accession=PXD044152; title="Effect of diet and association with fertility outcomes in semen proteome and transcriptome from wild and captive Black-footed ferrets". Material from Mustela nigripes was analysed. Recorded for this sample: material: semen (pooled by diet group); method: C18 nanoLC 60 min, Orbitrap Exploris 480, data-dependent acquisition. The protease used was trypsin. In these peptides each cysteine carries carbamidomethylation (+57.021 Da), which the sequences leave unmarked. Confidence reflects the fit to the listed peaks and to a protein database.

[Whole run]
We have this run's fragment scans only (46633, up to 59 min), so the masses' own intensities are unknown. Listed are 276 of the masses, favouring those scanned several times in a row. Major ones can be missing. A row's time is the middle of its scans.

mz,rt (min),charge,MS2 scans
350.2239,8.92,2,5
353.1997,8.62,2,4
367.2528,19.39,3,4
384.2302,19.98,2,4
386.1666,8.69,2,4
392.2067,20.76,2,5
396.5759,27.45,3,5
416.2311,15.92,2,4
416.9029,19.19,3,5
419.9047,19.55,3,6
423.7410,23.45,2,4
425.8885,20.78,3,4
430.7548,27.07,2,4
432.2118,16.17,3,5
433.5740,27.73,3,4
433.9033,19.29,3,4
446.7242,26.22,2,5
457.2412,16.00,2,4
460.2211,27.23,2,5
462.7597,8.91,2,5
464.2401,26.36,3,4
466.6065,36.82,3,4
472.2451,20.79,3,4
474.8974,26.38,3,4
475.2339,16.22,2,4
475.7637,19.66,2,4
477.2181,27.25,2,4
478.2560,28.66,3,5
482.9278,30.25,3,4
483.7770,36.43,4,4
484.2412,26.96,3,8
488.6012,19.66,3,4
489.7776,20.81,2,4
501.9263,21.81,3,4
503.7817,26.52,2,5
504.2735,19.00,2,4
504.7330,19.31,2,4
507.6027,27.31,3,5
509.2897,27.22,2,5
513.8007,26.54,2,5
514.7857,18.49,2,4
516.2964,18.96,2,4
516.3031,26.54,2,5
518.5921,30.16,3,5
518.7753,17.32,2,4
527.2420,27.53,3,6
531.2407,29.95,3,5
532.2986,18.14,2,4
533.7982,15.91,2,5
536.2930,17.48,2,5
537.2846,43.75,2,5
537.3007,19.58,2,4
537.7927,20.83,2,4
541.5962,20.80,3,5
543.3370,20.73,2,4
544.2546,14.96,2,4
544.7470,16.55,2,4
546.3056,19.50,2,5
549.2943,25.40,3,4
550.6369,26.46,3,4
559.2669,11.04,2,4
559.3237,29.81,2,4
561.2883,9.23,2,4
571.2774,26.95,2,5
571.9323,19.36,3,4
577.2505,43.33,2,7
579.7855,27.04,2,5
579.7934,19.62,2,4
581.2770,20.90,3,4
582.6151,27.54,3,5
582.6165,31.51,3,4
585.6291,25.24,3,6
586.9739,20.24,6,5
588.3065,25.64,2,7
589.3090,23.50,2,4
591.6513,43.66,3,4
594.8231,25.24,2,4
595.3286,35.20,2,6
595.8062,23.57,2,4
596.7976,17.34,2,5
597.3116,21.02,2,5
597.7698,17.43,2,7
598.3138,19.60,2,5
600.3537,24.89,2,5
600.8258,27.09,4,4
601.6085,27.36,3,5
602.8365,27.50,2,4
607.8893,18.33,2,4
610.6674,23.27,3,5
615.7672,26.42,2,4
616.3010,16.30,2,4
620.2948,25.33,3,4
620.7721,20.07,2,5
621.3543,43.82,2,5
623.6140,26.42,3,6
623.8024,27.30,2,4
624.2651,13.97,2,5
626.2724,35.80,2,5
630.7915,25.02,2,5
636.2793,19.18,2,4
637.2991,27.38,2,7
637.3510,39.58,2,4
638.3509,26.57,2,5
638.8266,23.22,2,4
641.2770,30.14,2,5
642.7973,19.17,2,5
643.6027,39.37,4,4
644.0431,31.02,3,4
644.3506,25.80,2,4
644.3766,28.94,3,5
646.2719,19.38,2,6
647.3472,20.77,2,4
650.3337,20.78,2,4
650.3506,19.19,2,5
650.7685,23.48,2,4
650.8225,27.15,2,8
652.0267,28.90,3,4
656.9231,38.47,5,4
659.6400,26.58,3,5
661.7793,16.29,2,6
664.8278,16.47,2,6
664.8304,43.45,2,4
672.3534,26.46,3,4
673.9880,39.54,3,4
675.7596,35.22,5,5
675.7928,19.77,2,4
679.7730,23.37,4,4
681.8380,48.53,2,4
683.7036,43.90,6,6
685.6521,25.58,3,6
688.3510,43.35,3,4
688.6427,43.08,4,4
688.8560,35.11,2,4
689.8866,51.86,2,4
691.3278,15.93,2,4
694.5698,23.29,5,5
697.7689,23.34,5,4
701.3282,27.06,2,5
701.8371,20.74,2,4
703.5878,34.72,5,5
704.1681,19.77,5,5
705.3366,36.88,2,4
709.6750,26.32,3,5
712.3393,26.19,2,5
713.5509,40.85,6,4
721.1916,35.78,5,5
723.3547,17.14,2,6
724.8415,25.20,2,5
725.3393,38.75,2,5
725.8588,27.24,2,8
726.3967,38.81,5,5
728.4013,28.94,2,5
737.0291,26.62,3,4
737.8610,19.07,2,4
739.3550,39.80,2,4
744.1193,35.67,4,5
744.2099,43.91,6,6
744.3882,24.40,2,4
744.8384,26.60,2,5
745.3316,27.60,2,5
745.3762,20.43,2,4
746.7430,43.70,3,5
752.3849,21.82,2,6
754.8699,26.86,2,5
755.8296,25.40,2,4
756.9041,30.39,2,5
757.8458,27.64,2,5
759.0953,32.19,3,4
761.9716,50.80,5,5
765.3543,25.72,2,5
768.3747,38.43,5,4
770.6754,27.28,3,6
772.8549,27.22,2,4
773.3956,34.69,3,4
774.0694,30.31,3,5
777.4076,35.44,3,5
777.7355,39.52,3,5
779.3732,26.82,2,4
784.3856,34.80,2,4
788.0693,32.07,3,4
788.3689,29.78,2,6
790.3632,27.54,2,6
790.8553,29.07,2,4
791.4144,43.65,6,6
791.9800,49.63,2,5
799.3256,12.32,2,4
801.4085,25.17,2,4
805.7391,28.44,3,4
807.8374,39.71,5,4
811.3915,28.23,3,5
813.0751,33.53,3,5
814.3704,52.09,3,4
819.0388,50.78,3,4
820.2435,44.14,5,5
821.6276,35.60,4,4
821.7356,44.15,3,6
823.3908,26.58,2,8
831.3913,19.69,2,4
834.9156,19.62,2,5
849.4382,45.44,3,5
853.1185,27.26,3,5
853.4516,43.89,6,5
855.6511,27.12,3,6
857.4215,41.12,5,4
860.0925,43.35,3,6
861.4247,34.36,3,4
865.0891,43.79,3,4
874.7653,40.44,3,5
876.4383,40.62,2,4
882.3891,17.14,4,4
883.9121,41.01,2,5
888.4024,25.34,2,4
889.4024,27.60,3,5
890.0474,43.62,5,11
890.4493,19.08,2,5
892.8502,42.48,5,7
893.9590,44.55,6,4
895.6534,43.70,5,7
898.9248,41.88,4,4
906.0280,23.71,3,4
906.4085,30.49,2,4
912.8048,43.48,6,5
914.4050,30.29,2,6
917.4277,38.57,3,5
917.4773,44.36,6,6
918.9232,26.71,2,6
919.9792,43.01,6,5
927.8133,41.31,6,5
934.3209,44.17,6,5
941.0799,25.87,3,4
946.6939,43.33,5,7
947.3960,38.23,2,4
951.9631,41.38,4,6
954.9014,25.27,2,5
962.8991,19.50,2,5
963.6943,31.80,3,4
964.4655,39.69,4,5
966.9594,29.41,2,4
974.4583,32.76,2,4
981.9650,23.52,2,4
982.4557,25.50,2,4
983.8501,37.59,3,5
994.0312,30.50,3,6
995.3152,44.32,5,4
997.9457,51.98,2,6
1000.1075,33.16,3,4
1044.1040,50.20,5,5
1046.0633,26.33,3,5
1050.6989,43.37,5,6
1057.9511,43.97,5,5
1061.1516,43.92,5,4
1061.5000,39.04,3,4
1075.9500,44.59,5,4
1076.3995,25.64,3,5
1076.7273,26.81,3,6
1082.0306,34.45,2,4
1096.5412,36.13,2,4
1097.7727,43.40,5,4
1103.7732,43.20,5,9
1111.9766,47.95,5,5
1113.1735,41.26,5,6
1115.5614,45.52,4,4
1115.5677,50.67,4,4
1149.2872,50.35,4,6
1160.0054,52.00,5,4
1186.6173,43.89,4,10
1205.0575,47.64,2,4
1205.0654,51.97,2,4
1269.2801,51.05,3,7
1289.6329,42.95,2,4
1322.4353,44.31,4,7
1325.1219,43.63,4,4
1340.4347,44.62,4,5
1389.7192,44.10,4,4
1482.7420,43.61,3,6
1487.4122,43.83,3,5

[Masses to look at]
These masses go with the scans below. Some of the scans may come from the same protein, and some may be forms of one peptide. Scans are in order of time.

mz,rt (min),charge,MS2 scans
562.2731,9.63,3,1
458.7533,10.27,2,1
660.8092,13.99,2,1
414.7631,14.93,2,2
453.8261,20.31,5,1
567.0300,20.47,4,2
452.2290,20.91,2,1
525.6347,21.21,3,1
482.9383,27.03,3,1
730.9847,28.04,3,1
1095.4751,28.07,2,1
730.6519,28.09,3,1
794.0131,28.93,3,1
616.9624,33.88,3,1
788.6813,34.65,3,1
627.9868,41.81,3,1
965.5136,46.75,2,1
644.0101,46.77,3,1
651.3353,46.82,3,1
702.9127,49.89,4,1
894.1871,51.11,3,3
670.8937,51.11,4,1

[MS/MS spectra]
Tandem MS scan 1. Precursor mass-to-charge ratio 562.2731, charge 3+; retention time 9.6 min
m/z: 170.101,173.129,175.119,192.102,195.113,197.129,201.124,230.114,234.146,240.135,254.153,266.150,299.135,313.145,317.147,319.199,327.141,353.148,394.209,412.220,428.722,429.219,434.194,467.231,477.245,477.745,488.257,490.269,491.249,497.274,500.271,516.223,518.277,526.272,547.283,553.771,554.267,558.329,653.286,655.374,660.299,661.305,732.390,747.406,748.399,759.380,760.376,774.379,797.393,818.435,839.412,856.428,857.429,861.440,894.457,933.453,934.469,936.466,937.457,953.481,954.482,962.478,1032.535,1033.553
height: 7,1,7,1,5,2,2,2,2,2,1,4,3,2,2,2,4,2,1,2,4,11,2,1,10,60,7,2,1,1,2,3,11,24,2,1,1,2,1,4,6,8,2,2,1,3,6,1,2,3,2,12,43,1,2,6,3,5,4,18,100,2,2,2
Peptide call: HSQYHVDASLEKDR, probability 90%
Source protein: Serine/threonine-protein phosphatase PGAM5, mitochondrial (PGAM5, A0A8U0SJ62, Mustela putorius)
Peak assignments: y1+ = 175.119, y4+ = 547.283, y6+ = 747.406, y7+ = 818.435, y8+ = 933.453, y8++ = 467.231, y9+ = 1032.535, y13++ = 774.379, b4+ = 516.223, b5+ = 653.286, b5++ = 327.141, b7++ = 434.194

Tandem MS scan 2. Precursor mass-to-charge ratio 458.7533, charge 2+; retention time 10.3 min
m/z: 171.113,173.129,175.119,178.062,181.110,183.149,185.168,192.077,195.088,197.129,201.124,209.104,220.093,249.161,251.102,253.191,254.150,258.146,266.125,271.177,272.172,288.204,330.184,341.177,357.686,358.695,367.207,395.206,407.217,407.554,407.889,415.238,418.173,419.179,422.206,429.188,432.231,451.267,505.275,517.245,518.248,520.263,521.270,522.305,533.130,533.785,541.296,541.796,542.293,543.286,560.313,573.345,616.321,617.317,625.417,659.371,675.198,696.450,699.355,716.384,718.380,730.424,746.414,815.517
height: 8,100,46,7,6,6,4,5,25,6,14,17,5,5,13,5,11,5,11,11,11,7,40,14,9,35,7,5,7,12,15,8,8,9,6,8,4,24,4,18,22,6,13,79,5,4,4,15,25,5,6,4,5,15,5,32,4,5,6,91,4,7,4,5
Peptide call: SLGHAYIR, probability 99%
Source protein: Palmitoyl-protein thioesterase ABHD10, mitochondrial (M1EFD7, Mustela putorius)
Peak assignments: y1+ = 175.119, y2+ = 288.204, y3+ = 451.267, y4+ = 522.305, y5+ = 659.371, y5++ = 330.184, y6+ = 716.384, y6++ = 358.695, y7++ = 415.238, b2+ = 201.124, b3+ = 258.146, b4+ = 395.206, y2-NH3+ = 271.177, y4-NH3+ = 505.275, y6-NH3+ = 699.355, a2+ = 173.129, a4+ = 367.207, LG internal = 171.113, HA-CO internal = 181.110, GH internal = 195.088, HA internal = 209.104, GHA internal = 266.125, GHAY internal = 429.188

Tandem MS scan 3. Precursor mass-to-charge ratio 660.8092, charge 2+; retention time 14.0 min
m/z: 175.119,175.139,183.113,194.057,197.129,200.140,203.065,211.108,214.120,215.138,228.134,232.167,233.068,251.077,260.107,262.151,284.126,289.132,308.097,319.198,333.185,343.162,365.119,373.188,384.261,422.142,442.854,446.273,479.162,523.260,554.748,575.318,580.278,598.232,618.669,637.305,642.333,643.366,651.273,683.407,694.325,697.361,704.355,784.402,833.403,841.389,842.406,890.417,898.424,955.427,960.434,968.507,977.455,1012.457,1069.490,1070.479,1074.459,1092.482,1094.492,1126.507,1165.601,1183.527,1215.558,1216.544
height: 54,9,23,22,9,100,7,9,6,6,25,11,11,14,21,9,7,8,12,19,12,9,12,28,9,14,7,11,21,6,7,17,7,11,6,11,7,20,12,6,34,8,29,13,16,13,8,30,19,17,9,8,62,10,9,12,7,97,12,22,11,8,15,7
Peptide call: NLDSGEEELASR isolated at M+1, probability 99%
Source protein: Serine/threonine-protein phosphatase PGAM5, mitochondrial (PGAM5, A0A8U0SJ62, Mustela putorius)
Peak assignments: y1+ = 175.119, y2+ = 262.151, y3+ = 333.185, y4+ = 446.273, y5+ = 575.318, y6+ = 704.355, y7+ = 833.403, y8+ = 890.417, y9+ = 977.455, y10+ = 1092.482, b2+ = 228.134, b3+ = 343.162, y9-NH3+ = 960.434, y10-H2O+ = 1074.459, b2-NH3+ = 211.108, a2+ = 200.140, DS internal = 203.065

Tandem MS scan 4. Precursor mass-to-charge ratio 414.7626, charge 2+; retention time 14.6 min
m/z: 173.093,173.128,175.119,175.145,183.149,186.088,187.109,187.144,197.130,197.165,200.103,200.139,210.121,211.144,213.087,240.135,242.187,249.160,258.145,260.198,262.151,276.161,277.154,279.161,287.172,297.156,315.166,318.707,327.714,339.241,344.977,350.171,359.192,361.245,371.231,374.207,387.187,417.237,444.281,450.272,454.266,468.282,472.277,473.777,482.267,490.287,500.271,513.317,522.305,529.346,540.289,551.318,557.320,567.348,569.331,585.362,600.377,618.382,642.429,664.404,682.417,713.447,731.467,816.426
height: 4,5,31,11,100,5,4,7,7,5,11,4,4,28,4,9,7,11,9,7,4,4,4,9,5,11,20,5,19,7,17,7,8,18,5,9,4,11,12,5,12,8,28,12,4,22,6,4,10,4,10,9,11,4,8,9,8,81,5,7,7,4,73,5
Peptide call: unassigned

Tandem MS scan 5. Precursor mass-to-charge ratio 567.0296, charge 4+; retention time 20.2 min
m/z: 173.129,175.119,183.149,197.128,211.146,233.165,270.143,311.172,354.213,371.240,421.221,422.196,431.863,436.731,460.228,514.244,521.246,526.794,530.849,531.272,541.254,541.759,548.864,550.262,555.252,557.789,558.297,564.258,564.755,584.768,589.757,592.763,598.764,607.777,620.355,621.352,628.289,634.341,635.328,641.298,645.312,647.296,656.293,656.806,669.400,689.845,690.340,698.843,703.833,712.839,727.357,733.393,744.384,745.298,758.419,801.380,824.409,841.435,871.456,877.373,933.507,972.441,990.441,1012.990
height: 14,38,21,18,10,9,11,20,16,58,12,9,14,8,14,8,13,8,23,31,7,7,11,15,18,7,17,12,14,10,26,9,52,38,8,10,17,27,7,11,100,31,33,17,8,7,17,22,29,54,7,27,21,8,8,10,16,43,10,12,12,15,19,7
Peptide call: EAEHHCLLHSPIPVNCPVR, probability 99%
Source protein: Palmitoyl-protein thioesterase ABHD10, mitochondrial (M1EFD7, Mustela putorius)
Peak assignments: y1+ = 175.119, y3+ = 371.240, y4+ = 531.272, y5+ = 645.312, y6+ = 744.384, y7+ = 841.435, y7++ = 421.221, b7+ = 877.373, b8+ = 990.441, b9++ = 564.258, b10++ = 607.777, b11++ = 656.293, b12++ = 712.839, y3-NH3+ = 354.213, y4-NH3+ = 514.244, y5-NH3+ = 628.289, y6-NH3+ = 727.357, y7-NH3+ = 824.409, b8-H2O+ = 972.441, b9-H2O++ = 555.252, b10-H2O++ = 598.764, b11-H2O++ = 647.296, b12-H2O++ = 703.833, PI-CO internal = 183.149, PV internal = 197.128, PI internal = 211.146, PVN internal = 311.172, b9++ isotope = 564.755

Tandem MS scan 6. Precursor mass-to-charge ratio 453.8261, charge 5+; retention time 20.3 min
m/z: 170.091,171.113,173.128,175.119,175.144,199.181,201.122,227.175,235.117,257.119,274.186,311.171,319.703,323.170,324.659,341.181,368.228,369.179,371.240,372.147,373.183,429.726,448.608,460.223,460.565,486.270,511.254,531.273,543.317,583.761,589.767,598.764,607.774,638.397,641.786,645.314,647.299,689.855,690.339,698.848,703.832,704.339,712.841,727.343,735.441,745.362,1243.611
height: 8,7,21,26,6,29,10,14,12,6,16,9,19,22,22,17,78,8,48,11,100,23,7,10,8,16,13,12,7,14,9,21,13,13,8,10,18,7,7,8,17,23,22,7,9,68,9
Same neutral mass as scan 5, at another charge and at about the same time. Recurring here: scan 5's b10++, b12++, y1+, y3+, y4+ and y5+.
Peptide call: EAEHHCLLHSPIPVNCPVR, probability 90%
Source protein: Palmitoyl-protein thioesterase ABHD10, mitochondrial (M1EFD7, Mustela putorius)
Peak assignments: y1+ = 175.119, y2+ = 274.186, y3+ = 371.240, y4+ = 531.273, y5+ = 645.314, b10++ = 607.774, b12++ = 712.841, b10-H2O++ = 598.764, b11-H2O++ = 647.299, b12-H2O++ = 703.832, PVN internal = 311.171, b12-H2O++ isotope = 704.339

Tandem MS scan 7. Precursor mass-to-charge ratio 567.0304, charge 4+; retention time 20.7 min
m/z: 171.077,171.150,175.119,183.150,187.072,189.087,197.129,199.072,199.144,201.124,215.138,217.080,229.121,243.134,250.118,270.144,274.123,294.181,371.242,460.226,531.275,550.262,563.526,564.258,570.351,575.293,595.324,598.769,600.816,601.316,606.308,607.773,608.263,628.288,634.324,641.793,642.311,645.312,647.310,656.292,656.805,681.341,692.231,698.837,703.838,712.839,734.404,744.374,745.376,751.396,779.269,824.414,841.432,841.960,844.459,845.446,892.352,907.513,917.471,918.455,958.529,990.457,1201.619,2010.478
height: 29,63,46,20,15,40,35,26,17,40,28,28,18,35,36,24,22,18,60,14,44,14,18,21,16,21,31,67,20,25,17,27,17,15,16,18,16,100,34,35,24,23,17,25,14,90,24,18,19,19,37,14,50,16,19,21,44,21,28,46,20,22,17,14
Same neutral mass as scan 6, in a different charge state and at about the same time. Shared peaks include scan 6's b10++, b12++, y1+, y3+, y4+ and y5+.
Peptide call: EAEHHCLLHSPIPVNCPVR, probability 99%
Source protein: Palmitoyl-protein thioesterase ABHD10, mitochondrial (M1EFD7, Mustela putorius)
Peak assignments: y1+ = 175.119, y3+ = 371.242, y4+ = 531.275, y5+ = 645.312, y6+ = 744.374, y7+ = 841.432, b8+ = 990.457, b9++ = 564.258, b10++ = 607.773, b11++ = 656.292, b12++ = 712.839, y5-NH3+ = 628.288, y7-NH3+ = 824.414, b10-H2O++ = 598.769, b12-H2O++ = 703.838, PIPVNC internal = 681.341

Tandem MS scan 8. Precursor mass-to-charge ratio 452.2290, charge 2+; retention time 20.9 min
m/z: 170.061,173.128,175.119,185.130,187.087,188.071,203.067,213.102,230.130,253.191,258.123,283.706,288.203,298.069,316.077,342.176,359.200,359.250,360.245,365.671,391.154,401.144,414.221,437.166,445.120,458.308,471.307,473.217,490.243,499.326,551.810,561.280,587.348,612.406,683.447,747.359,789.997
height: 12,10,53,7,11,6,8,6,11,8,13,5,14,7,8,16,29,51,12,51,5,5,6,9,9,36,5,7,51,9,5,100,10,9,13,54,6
Peptide call: GVWAMPSR, probability 90%
Source protein: Palmitoyl-protein thioesterase ABHD10, mitochondrial (M1EFD7, Mustela putorius)
Peak assignments: y1+ = 175.119, y3+ = 359.200, y4+ = 490.243, y5+ = 561.280, y6+ = 747.359, y3-NH3+ = 342.176, y4-NH3+ = 473.217, y6-NH3++ = 365.671, WA-CO internal = 230.130, WA internal = 258.123

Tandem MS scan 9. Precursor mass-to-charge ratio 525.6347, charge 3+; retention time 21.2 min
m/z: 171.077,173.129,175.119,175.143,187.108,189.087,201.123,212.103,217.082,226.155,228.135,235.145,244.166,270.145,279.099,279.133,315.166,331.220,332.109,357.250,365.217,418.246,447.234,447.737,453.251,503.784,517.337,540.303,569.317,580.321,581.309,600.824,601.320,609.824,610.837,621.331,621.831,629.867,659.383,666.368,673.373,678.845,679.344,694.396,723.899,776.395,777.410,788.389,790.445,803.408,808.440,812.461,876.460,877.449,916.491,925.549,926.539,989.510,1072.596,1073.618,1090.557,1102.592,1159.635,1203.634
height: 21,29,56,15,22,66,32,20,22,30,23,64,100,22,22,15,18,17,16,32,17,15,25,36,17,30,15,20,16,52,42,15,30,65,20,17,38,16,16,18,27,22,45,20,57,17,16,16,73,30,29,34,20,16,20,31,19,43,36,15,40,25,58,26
Peptide call: KTSVSFLSRPDLPK, probability 99%
Source protein: Palmitoyl-protein thioesterase ABHD10, mitochondrial (M1EFD7, Mustela putorius)
Peak assignments: y2+ = 244.166, y3+ = 357.250, y7+ = 812.461, y8+ = 925.549, y9+ = 1072.596, y10+ = 1159.635, y10++ = 580.321, y11++ = 629.867, y12++ = 673.373, y13++ = 723.899, b9++ = 503.784, b11++ = 609.824, b12++ = 666.368, y2-H2O+ = 226.155, b11-H2O++ = 600.824, b11-NH3++ = 601.320

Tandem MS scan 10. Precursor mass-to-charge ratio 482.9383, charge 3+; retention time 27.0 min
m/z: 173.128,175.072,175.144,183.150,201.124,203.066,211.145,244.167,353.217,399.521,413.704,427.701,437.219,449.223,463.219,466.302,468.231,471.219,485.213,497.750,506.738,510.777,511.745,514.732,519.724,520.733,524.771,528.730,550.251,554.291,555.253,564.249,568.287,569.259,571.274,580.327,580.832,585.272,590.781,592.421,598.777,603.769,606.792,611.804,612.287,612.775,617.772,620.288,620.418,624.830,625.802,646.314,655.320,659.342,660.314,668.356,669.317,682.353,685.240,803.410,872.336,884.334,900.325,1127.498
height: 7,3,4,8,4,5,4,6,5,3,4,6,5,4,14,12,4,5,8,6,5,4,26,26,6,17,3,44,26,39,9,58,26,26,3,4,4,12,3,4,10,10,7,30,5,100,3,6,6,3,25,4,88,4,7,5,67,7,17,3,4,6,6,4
Peptide call: TSVSFLSRPDLPK, probability 35%; alternatively something else, probability 65%
Source protein: Palmitoyl-protein thioesterase ABHD10, mitochondrial (M1EFD7, Mustela putorius), if the peptide is right
Peak assignments: y2+ = 244.167, y10++ = 580.327, y10++ isotope = 580.832

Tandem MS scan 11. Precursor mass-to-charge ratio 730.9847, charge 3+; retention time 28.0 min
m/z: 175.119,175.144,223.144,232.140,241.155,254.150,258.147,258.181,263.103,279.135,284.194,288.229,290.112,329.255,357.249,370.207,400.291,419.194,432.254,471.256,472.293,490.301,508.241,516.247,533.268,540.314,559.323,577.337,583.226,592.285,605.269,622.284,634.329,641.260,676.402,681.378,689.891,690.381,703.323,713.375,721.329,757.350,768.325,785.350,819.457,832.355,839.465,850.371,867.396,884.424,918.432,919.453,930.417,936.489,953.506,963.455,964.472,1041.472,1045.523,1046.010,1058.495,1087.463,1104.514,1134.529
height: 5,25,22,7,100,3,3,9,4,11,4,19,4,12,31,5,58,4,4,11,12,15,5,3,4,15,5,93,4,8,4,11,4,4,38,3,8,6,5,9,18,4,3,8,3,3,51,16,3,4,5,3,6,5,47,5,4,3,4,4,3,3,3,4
Peptide call: FDYSGVGNSEGNLEECTVGR isolated at M+1, probability 85%; alternatively something else, probability 15%
Source protein: Palmitoyl-protein thioesterase ABHD10, mitochondrial (M1EFD7, Mustela putorius)
Peak assignments: y1+ = 175.119, y2+ = 232.140, y4+ = 432.254, y5+ = 592.285, y6+ = 721.329, y7+ = 850.371, y8+ = 963.455, y10+ = 1134.529, b2+ = 263.103, y6-H2O+ = 703.323, y7-H2O+ = 832.355

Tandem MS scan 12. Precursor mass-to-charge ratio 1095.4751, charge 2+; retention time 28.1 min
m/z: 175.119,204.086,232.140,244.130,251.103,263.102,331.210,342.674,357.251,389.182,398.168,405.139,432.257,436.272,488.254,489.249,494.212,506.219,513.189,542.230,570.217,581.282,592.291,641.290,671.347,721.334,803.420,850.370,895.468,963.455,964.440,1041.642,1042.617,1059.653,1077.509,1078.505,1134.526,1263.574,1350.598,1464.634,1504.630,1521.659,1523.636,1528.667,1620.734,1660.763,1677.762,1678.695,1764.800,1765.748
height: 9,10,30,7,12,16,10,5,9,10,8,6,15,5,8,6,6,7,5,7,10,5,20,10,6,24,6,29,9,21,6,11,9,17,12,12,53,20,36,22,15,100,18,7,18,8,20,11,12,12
Peptide call: FDYSGVGNSEGNLEECTVGR, probability 99%
Source protein: Palmitoyl-protein thioesterase ABHD10, mitochondrial (M1EFD7, Mustela putorius)
Peak assignments: y1+ = 175.119, y2+ = 232.140, y3+ = 331.210, y4+ = 432.257, y5+ = 592.291, y6+ = 721.334, y7+ = 850.370, y8+ = 963.455, y9+ = 1077.509, y10+ = 1134.526, y11+ = 1263.574, y12+ = 1350.598, y13+ = 1464.634, y14+ = 1521.659, y15+ = 1620.734, y16+ = 1677.762, y17+ = 1764.800, y18++ = 964.440, b2+ = 263.102, b4+ = 513.189, b5+ = 570.217, y14-NH3+ = 1504.630, a3+ = 398.168, SGV internal = 244.130, YS internal = 251.103, y9+ isotope = 1078.505

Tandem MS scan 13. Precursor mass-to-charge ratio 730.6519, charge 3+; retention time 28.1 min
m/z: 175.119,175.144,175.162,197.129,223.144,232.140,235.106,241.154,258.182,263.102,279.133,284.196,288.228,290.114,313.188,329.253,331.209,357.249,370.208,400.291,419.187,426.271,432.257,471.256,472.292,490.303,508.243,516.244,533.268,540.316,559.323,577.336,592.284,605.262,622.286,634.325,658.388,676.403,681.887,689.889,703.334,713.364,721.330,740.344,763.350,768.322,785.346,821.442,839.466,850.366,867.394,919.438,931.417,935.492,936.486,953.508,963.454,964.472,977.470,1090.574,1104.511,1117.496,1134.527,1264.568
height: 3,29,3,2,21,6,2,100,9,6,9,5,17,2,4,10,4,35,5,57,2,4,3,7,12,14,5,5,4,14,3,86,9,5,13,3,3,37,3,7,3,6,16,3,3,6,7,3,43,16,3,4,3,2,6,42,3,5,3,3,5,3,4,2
The same neutral mass as scan 12, at another charge and at about the same time. Recurring here: scan 12's y2+, y3+, y4+, y5+, y6+, y7+, y8+ and y10+.
Peptide call: FDYSGVGNSEGNLEECTVGR, probability 90%
Source protein: Palmitoyl-protein thioesterase ABHD10, mitochondrial (M1EFD7, Mustela putorius)
Peak assignments: y1+ = 175.119, y2+ = 232.140, y3+ = 331.209, y4+ = 432.257, y5+ = 592.284, y6+ = 721.330, y7+ = 850.366, y8+ = 963.454, y10+ = 1134.527, b2+ = 263.102, y10-NH3+ = 1117.496, a2+ = 235.106

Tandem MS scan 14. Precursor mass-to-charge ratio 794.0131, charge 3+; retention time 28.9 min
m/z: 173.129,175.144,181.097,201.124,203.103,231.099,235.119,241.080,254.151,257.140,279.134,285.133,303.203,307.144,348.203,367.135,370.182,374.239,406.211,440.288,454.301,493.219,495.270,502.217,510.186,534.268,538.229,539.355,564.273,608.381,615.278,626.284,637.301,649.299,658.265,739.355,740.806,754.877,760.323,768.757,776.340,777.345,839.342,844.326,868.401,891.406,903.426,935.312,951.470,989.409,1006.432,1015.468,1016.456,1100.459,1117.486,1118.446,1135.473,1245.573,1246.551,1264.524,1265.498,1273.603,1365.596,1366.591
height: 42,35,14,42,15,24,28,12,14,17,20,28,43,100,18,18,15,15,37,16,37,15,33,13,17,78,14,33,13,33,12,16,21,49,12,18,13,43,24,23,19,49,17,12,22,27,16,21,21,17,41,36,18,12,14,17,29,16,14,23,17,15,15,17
Peptide call: LPHFPM(+15.99)EFTEEDNQDGAVCK, probability 99%
Source protein: Clusterin (CLU, M3XP98, Mustela putorius)
Peak assignments: y2+ = 307.144, y3+ = 406.211, y5+ = 534.268, y6+ = 649.299, y7+ = 777.345, y8+ = 891.406, y9+ = 1006.432, y10+ = 1135.473, y11+ = 1264.524, b3+ = 348.203, b4+ = 495.270, b6+ = 739.355, b6++ = 370.182, b7+ = 868.401, b8+ = 1015.468, b10+ = 1245.573, y7-NH3+ = 760.323, y9-NH3+ = 989.409, y10-NH3+ = 1118.446, b8-CH4SO+ = 951.470, TE-CO internal = 203.103, TE internal = 231.099, PH internal = 235.119, HF-CO internal = 257.140, HF internal = 285.133

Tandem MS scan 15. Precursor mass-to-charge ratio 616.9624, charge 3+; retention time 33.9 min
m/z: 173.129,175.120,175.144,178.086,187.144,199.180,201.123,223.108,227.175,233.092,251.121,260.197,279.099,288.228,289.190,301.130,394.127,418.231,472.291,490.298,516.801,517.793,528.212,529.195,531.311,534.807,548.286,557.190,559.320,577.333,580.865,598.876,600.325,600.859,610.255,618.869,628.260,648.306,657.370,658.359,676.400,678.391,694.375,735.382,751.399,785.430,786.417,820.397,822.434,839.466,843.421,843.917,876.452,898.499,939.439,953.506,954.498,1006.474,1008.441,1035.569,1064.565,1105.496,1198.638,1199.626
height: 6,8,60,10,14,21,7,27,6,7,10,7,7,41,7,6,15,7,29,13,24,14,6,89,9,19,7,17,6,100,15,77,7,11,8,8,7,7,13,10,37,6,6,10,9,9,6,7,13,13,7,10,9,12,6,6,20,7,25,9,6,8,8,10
Peptide call: YSEDGVYHLQYSFIK, probability 90%
Source protein: Palmitoyl-protein thioesterase ABHD10, mitochondrial (M1EFD7, Mustela putorius)
Peak assignments: y2+ = 260.197, y5+ = 657.370, y6+ = 785.430, y7+ = 898.499, y8+ = 1035.569, y9+ = 1198.638, y12++ = 735.382, y14++ = 843.421, b2-H2O+ = 233.092, a2+ = 223.108, y14++ isotope = 843.917

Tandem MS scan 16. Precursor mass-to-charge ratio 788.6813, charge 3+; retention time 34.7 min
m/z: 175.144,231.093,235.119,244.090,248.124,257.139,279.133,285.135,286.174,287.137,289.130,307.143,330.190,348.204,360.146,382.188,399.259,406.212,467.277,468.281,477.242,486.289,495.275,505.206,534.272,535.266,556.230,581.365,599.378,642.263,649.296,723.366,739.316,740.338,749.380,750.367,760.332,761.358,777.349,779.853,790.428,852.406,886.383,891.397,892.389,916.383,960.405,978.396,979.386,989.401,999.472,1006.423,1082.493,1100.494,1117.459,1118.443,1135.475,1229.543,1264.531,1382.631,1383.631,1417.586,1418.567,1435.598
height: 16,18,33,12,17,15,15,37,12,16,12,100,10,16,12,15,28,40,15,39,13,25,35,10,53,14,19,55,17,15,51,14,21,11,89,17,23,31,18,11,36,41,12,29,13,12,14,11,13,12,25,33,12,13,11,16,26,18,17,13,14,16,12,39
Against scan 14, the neutral mass is about 16.00 Da lighter. The peaks in common include that scan's y3+, y5+, y6+, y7+, y8+, y9+, y10+ and y11+. Moved by the same mass: scan 14's b6+ to 723.366, b7+ to 852.406, b8+ to 999.472.
Peptide call: LPHFPMEFTEEDNQDGAVCK, probability 99%
Source protein: Clusterin (CLU, M3XP98, Mustela putorius)
Peak assignments: y2+ = 307.143, y3+ = 406.212, y4+ = 477.242, y5+ = 534.272, y6+ = 649.296, y7+ = 777.349, y8+ = 891.397, y9+ = 1006.423, y10+ = 1135.475, y11+ = 1264.531, b3+ = 348.204, b4+ = 495.275, b6+ = 723.366, b7+ = 852.406, b8+ = 999.472, b10+ = 1229.543, y2-H2O+ = 289.130, y7-NH3+ = 760.332, y9-NH3+ = 989.401, y10-H2O+ = 1117.459, y10-NH3+ = 1118.443, b3-H2O+ = 330.190, b9-H2O+ = 1082.493, a4+ = 467.277, PH internal = 235.119, QD internal = 244.090, HF-CO internal = 257.139, HF internal = 285.135, PHF internal = 382.188

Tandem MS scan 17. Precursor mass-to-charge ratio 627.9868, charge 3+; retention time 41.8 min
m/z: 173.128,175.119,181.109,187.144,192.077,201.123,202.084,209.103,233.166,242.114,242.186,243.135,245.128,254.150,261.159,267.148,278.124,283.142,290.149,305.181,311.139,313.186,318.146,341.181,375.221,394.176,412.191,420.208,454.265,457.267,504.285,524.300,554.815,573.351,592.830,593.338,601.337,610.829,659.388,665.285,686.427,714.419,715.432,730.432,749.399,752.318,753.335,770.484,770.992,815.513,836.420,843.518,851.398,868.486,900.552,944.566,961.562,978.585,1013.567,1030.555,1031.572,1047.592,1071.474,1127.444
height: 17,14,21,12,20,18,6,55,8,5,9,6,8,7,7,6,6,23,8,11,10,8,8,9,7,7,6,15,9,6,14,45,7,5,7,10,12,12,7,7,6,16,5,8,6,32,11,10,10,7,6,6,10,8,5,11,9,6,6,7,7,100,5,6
Peptide call: SPGVIFIPGYVSNMN(+0.98)GTK, probability 98%
Source protein: Palmitoyl-protein thioesterase ABHD10, mitochondrial (M1EFD7, Mustela putorius)
Peak assignments: y3+ = 305.181, y4+ = 420.208, y6+ = 665.285, y7+ = 752.318, y8+ = 851.398, y10+ = 1071.474, b3+ = 242.114, b4+ = 341.181, b5+ = 454.265, b6+ = 601.337, b7+ = 714.419, b9+ = 868.486, b10+ = 1031.572, a4+ = 313.186, a7+ = 686.427

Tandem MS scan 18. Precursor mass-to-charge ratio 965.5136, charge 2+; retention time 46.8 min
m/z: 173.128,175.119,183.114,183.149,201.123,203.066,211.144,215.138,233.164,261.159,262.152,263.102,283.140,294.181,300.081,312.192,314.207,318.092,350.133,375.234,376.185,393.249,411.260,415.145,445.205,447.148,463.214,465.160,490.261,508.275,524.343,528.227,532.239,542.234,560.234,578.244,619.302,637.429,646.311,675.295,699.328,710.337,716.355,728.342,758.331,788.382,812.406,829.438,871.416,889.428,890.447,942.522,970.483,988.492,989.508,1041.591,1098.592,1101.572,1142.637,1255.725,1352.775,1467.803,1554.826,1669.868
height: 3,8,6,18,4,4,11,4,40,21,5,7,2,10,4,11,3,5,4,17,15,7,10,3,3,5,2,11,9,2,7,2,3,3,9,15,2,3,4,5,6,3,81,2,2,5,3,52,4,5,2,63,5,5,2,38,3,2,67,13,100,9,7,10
Peptide call: LFDSDPITVILPEDLSR, probability 99%
Source protein: Clusterin (CLU, M3XP98, Mustela putorius)
Peak assignments: y1+ = 175.119, y2+ = 262.152, y3+ = 375.234, y4+ = 490.261, y5+ = 619.302, y6+ = 716.355, y7+ = 829.438, y8+ = 942.522, y9+ = 1041.591, y10+ = 1142.637, y11+ = 1255.725, y12+ = 1352.775, y13+ = 1467.803, y14+ = 1554.826, y15+ = 1669.868, b2+ = 261.159, b3+ = 376.185, b4+ = 463.214, b5+ = 578.244, b6+ = 675.295, b7+ = 788.382, b8+ = 889.428, b9+ = 988.492, b10+ = 1101.572, y6-NH3+ = 699.328, y7-NH3+ = 812.406, b4-H2O+ = 445.205, b5-H2O+ = 560.234, b8-H2O+ = 871.416, b9-H2O+ = 970.483, a2+ = 233.164, TV-CO internal = 173.128, TV-H2O internal = 183.114, PI-CO internal = 183.149, TV internal = 201.123, DS internal = 203.066, PI internal = 211.144, IT internal = 215.138, FD internal = 263.102, PIT-H2O internal = 294.181, DSD-H2O internal = 300.081, PIT internal = 312.192, ITV internal = 314.207, DSD internal = 318.092, FDS internal = 350.133, PITV internal = 411.260, DSDP internal = 415.145, FDSD internal = 465.160, PITVI internal = 524.343, PITVIL internal = 637.429

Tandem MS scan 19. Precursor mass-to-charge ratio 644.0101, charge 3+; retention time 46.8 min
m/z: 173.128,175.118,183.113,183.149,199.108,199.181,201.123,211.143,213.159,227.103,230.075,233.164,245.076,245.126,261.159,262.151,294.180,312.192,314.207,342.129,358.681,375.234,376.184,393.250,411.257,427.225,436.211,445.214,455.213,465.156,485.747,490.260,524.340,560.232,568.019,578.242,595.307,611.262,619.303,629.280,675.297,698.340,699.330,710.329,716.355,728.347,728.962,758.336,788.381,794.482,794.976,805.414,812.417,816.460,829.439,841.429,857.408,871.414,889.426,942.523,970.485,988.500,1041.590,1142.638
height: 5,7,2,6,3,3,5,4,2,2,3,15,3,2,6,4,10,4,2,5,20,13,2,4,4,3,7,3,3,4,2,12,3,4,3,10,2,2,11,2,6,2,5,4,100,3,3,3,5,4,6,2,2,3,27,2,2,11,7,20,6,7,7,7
The same neutral mass as scan 18, in a different charge state and at about the same time. Recurring here: that scan's y3+, y4+, y5+, y6+, y7+, y8+, y9+ and y10+.
Peptide call: LFDSDPITVILPEDLSR, probability 99%
Source protein: Clusterin (CLU, M3XP98, Mustela putorius)
Peak assignments: y1+ = 175.118, y2+ = 262.151, y3+ = 375.234, y4+ = 490.260, y5+ = 619.303, y6+ = 716.355, y6++ = 358.681, y7+ = 829.439, y8+ = 942.523, y9+ = 1041.590, y10+ = 1142.638, b2+ = 261.159, b3+ = 376.184, b5+ = 578.242, b6+ = 675.297, b7+ = 788.381, b8+ = 889.426, b9+ = 988.500, y2-NH3+ = 245.126, y6-H2O+ = 698.340, y6-NH3+ = 699.330, y7-NH3+ = 812.417, b5-H2O+ = 560.232, b8-H2O+ = 871.414, b9-H2O+ = 970.485, a2+ = 233.164, TV-CO internal = 173.128, TV-H2O internal = 183.113, PI-CO internal = 183.149, PE-CO internal = 199.108, TV internal = 201.123, PI internal = 211.143, VI internal = 213.159, PE internal = 227.103, ED internal = 245.076, PIT-H2O internal = 294.180, PIT internal = 312.192, ITV internal = 314.207, PED internal = 342.129, PITV internal = 411.257, LPED internal = 455.213, FDSD internal = 465.156, PITVI internal = 524.340

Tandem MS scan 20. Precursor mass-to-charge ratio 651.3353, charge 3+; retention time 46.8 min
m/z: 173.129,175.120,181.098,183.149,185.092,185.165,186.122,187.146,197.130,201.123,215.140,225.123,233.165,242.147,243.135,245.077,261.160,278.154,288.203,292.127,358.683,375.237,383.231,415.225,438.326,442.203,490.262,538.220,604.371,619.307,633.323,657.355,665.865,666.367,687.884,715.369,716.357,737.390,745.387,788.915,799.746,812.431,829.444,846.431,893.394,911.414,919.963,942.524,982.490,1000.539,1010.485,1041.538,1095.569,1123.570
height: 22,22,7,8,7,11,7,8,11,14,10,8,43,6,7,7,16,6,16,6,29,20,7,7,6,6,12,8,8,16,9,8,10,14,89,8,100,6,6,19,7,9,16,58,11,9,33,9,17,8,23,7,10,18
Against scan 18, this peptide measures about 21.97 Da heavier. Shared peaks include that scan's b2+, y1+, y3+, y4+, y5+, y6+, y7+ and y8+. Moved by the same mass: that scan's b8+ to 911.414, b9+ to 1010.485.
Peptide call: LFDSDPITVILPEDLSR, carrying a sodium ion in place of a proton (+21.982 Da) at an undetermined site, probability 90%
Source protein: Clusterin (CLU, M3XP98, Mustela putorius)
Peak assignments: y1+ = 175.120, y3+ = 375.237, y4+ = 490.262, y5+ = 619.307, y6+ = 716.357, y6++ = 358.683, y7+ = 829.444, y7++ = 415.225, y8+ = 942.524, y14++ = 788.915, y15++ = 846.431, y16++ = 919.963, b2+ = 261.160, b8+ = 911.414, b9+ = 1010.485, b10+ = 1123.570, b8-H2O+ = 893.394, a2+ = 233.165, a9+ = 982.490, a10+ = 1095.569, TV-CO internal = 173.129, IT-CO internal = 187.146, IT-H2O internal = 197.130, TV internal = 201.123, IT internal = 215.140, ED internal = 245.077

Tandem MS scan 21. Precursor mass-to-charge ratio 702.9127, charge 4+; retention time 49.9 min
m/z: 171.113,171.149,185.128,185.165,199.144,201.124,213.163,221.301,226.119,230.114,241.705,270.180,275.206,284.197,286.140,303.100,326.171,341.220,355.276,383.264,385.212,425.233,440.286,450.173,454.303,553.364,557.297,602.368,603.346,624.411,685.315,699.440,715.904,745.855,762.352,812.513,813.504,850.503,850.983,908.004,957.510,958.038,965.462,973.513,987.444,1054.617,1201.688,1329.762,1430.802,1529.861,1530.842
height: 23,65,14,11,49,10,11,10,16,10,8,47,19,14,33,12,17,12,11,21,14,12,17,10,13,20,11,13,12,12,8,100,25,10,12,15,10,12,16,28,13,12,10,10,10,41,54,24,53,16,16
Peptide call: VVALIGVATAVDGLVTQFNQLPVEVKK, probability 99%
Source protein: Palmitoyl-protein thioesterase ABHD10, mitochondrial (M1EFD7, Mustela putorius)
Peak assignments: y2+ = 275.206, y6+ = 699.440, y7+ = 812.513, y9+ = 1054.617, y10+ = 1201.688, y11+ = 1329.762, y12+ = 1430.802, y12++ = 715.904, y13+ = 1529.861, y15++ = 850.503, y16++ = 908.004, b2+ = 199.144, b3+ = 270.180, b4+ = 383.264, b6+ = 553.364, y6-H2O++ = 341.220, a2+ = 171.149, VA internal = 171.113, AL internal = 185.128, VT internal = 201.124, TQ internal = 230.114, VAL internal = 284.197, AVD internal = 286.140, PVE internal = 326.171

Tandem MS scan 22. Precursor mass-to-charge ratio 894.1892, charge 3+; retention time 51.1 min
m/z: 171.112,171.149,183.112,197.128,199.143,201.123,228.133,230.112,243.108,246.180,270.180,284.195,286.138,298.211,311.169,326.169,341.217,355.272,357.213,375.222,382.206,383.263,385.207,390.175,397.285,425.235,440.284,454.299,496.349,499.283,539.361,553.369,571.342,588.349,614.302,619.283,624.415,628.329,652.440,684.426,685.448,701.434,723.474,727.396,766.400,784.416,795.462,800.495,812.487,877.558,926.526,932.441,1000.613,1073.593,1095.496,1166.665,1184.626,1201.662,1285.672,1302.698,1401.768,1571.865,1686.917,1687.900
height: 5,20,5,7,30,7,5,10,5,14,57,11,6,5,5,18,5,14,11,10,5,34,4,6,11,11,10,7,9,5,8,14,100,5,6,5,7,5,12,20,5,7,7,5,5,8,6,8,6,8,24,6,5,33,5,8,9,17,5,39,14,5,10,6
Relative to scan 21, the neutral mass is about 128.08 Da lighter. Recurring here: scan 21's b2+, b3+, b4+ and b6+. Moved by the same mass: scan 21's y7+ to 684.426 (y6+ here), y9+ to 926.526 (y8+ here), y10+ to 1073.593 (y9+ here), y11+ to 1201.662 (y10+ here), y12+ to 1302.698 (y11+ here).
Peptide call: VVALIGVATAVDGLVTQFNQLPVEVK, probability 90%
Source protein: Palmitoyl-protein thioesterase ABHD10, mitochondrial (M1EFD7, Mustela putorius)
Peak assignments: y2+ = 246.180, y3+ = 375.222, y5+ = 571.342, y6+ = 684.426, y7+ = 812.487, y8+ = 926.526, y9+ = 1073.593, y10+ = 1201.662, y11+ = 1302.698, y12+ = 1401.768, y14+ = 1571.865, b2+ = 199.143, b3+ = 270.180, b4+ = 383.263, b5+ = 496.349, b6+ = 553.369, b7+ = 652.440, b8+ = 723.474, b13+ = 1166.665, y3-H2O+ = 357.213, y7-NH3+ = 795.462, y10-NH3+ = 1184.626, y11-NH3+ = 1285.672, a2+ = 171.149, VA internal = 171.112, VT-H2O internal = 183.112, PV internal = 197.128, VT internal = 201.123, GVA internal = 228.133, TQ internal = 230.112, NQ internal = 243.108, VAL internal = 284.195, AVD internal = 286.138, ALI internal = 298.211, PVE internal = 326.169, IGVA internal = 341.217, VDGL internal = 385.207, QFN internal = 390.175, PVEV internal = 425.235
Likely also present: MPTIVSSTDYLVTANSSLVIITAGAR (3+, m/z 894.14): y8+ = 800.495, b9+ = 932.441, y10+ = 1000.613, b10+ = 1095.496

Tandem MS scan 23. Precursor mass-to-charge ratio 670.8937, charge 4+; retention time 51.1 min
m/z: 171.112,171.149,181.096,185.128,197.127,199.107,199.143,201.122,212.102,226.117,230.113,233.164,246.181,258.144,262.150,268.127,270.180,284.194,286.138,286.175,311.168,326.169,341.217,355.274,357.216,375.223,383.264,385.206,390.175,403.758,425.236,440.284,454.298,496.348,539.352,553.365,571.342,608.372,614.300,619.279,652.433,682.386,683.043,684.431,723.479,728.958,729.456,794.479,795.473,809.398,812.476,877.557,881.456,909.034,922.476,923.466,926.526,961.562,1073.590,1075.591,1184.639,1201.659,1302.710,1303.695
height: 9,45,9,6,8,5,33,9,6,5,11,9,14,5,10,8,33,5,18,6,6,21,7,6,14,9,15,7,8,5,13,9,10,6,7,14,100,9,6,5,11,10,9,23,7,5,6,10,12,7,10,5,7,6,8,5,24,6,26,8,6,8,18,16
The same neutral mass as scan 22, in a different charge state and at about the same time. Shared peaks include that scan's y3+, y5+, y6+, y7+, y8+, y9+, y10+ and y11+.
Peptide call: VVALIGVATAVDGLVTQFNQLPVEVK, probability 90%
Source protein: Palmitoyl-protein thioesterase ABHD10, mitochondrial (M1EFD7, Mustela putorius)
Peak assignments: y2+ = 246.181, y3+ = 375.223, y5+ = 571.342, y5++ = 286.175, y6+ = 684.431, y7+ = 812.476, y8+ = 926.526, y9+ = 1073.590, y10+ = 1201.659, y11+ = 1302.710, b2+ = 199.143, b3+ = 270.180, b4+ = 383.264, b5+ = 496.348, b6+ = 553.365, b7+ = 652.433, b8+ = 723.479, y3-H2O+ = 357.216, y7-H2O+ = 794.479, y10-NH3+ = 1184.639, b10-H2O+ = 877.557, a2+ = 171.149, VA internal = 171.112, AL internal = 185.128, PV internal = 197.127, VT internal = 201.122, TQ-H2O internal = 212.102, TQ internal = 230.113, VAL internal = 284.194, AVD internal = 286.138, PVE internal = 326.169, IGVA internal = 341.217, VDGL internal = 385.206, QFN internal = 390.175, PVEV internal = 425.236

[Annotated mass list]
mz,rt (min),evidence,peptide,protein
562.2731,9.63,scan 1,HSQYHVDASLEKDR,PGAM5
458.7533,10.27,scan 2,SLGHAYIR,"Palmitoyl-protein thioesterase ABHD10, mitochondrial (M1EFD7)"
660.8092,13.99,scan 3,NLDSGEEELASR isolated at M+1,PGAM5
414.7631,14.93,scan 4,unlabelled,-
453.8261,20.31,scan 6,EAEHHCLLHSPIPVNCPVR,"Palmitoyl-protein thioesterase ABHD10, mitochondrial (M1EFD7)"
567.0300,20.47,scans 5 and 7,EAEHHCLLHSPIPVNCPVR,"Palmitoyl-protein thioesterase ABHD10, mitochondrial (M1EFD7)"
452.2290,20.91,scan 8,GVWAMPSR,"Palmitoyl-protein thioesterase ABHD10, mitochondrial (M1EFD7)"
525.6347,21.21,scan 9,KTSVSFLSRPDLPK,"Palmitoyl-protein thioesterase ABHD10, mitochondrial (M1EFD7)"
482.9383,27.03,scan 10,TSVSFLSRPDLPK (only a guess),"Palmitoyl-protein thioesterase ABHD10, mitochondrial (M1EFD7), if the peptide is right"
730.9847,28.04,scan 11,FDYSGVGNSEGNLEECTVGR isolated at M+1,"Palmitoyl-protein thioesterase ABHD10, mitochondrial (M1EFD7)"
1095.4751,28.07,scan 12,FDYSGVGNSEGNLEECTVGR,"Palmitoyl-protein thioesterase ABHD10, mitochondrial (M1EFD7)"
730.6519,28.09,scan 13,FDYSGVGNSEGNLEECTVGR,"Palmitoyl-protein thioesterase ABHD10, mitochondrial (M1EFD7)"
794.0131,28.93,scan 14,LPHFPM(+15.99)EFTEEDNQDGAVCK,CLU
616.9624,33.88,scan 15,YSEDGVYHLQYSFIK,"Palmitoyl-protein thioesterase ABHD10, mitochondrial (M1EFD7)"
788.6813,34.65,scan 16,LPHFPMEFTEEDNQDGAVCK,CLU
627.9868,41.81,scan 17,SPGVIFIPGYVSNMN(+0.98)GTK,"Palmitoyl-protein thioesterase ABHD10, mitochondrial (M1EFD7)"
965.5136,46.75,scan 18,LFDSDPITVILPEDLSR,CLU
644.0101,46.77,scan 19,LFDSDPITVILPEDLSR,CLU
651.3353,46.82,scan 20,"LFDSDPITVILPEDLSR, carrying a sodium ion in place of a proton (+21.982 Da) at an undetermined site",CLU
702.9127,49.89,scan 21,VVALIGVATAVDGLVTQFNQLPVEVKK,"Palmitoyl-protein thioesterase ABHD10, mitochondrial (M1EFD7)"
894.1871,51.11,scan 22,VVALIGVATAVDGLVTQFNQLPVEVK,"Palmitoyl-protein thioesterase ABHD10, mitochondrial (M1EFD7)"
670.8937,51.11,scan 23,VVALIGVATAVDGLVTQFNQLPVEVK,"Palmitoyl-protein thioesterase ABHD10, mitochondrial (M1EFD7)"

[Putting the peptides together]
- Scans 1 and 3: 2 peptides of Serine/threonine-protein phosphatase PGAM5, mitochondrial (PGAM5, A0A8U0SJ62, Mustela putorius). These scans cover residues 77-88 and 105-118 of its 289 residues.
- Scans 2, 5, 6, 7, 8, 9, 11, 12, 13, 15, 17, 21, 22 and 23: 9 peptides of Palmitoyl-protein thioesterase ABHD10, mitochondrial (M1EFD7, Mustela putorius). These scans cover residues 53-66, 76-93, 103-130, 170-196 and 202-243 of its 306 residues. Scan 10 may belong here too.
- Scans 14, 16, 18, 19 and 20: 2 peptides of Clusterin (CLU, M3XP98, Mustela putorius). These scans cover residues 280-299 and 422-438 of its 462 residues.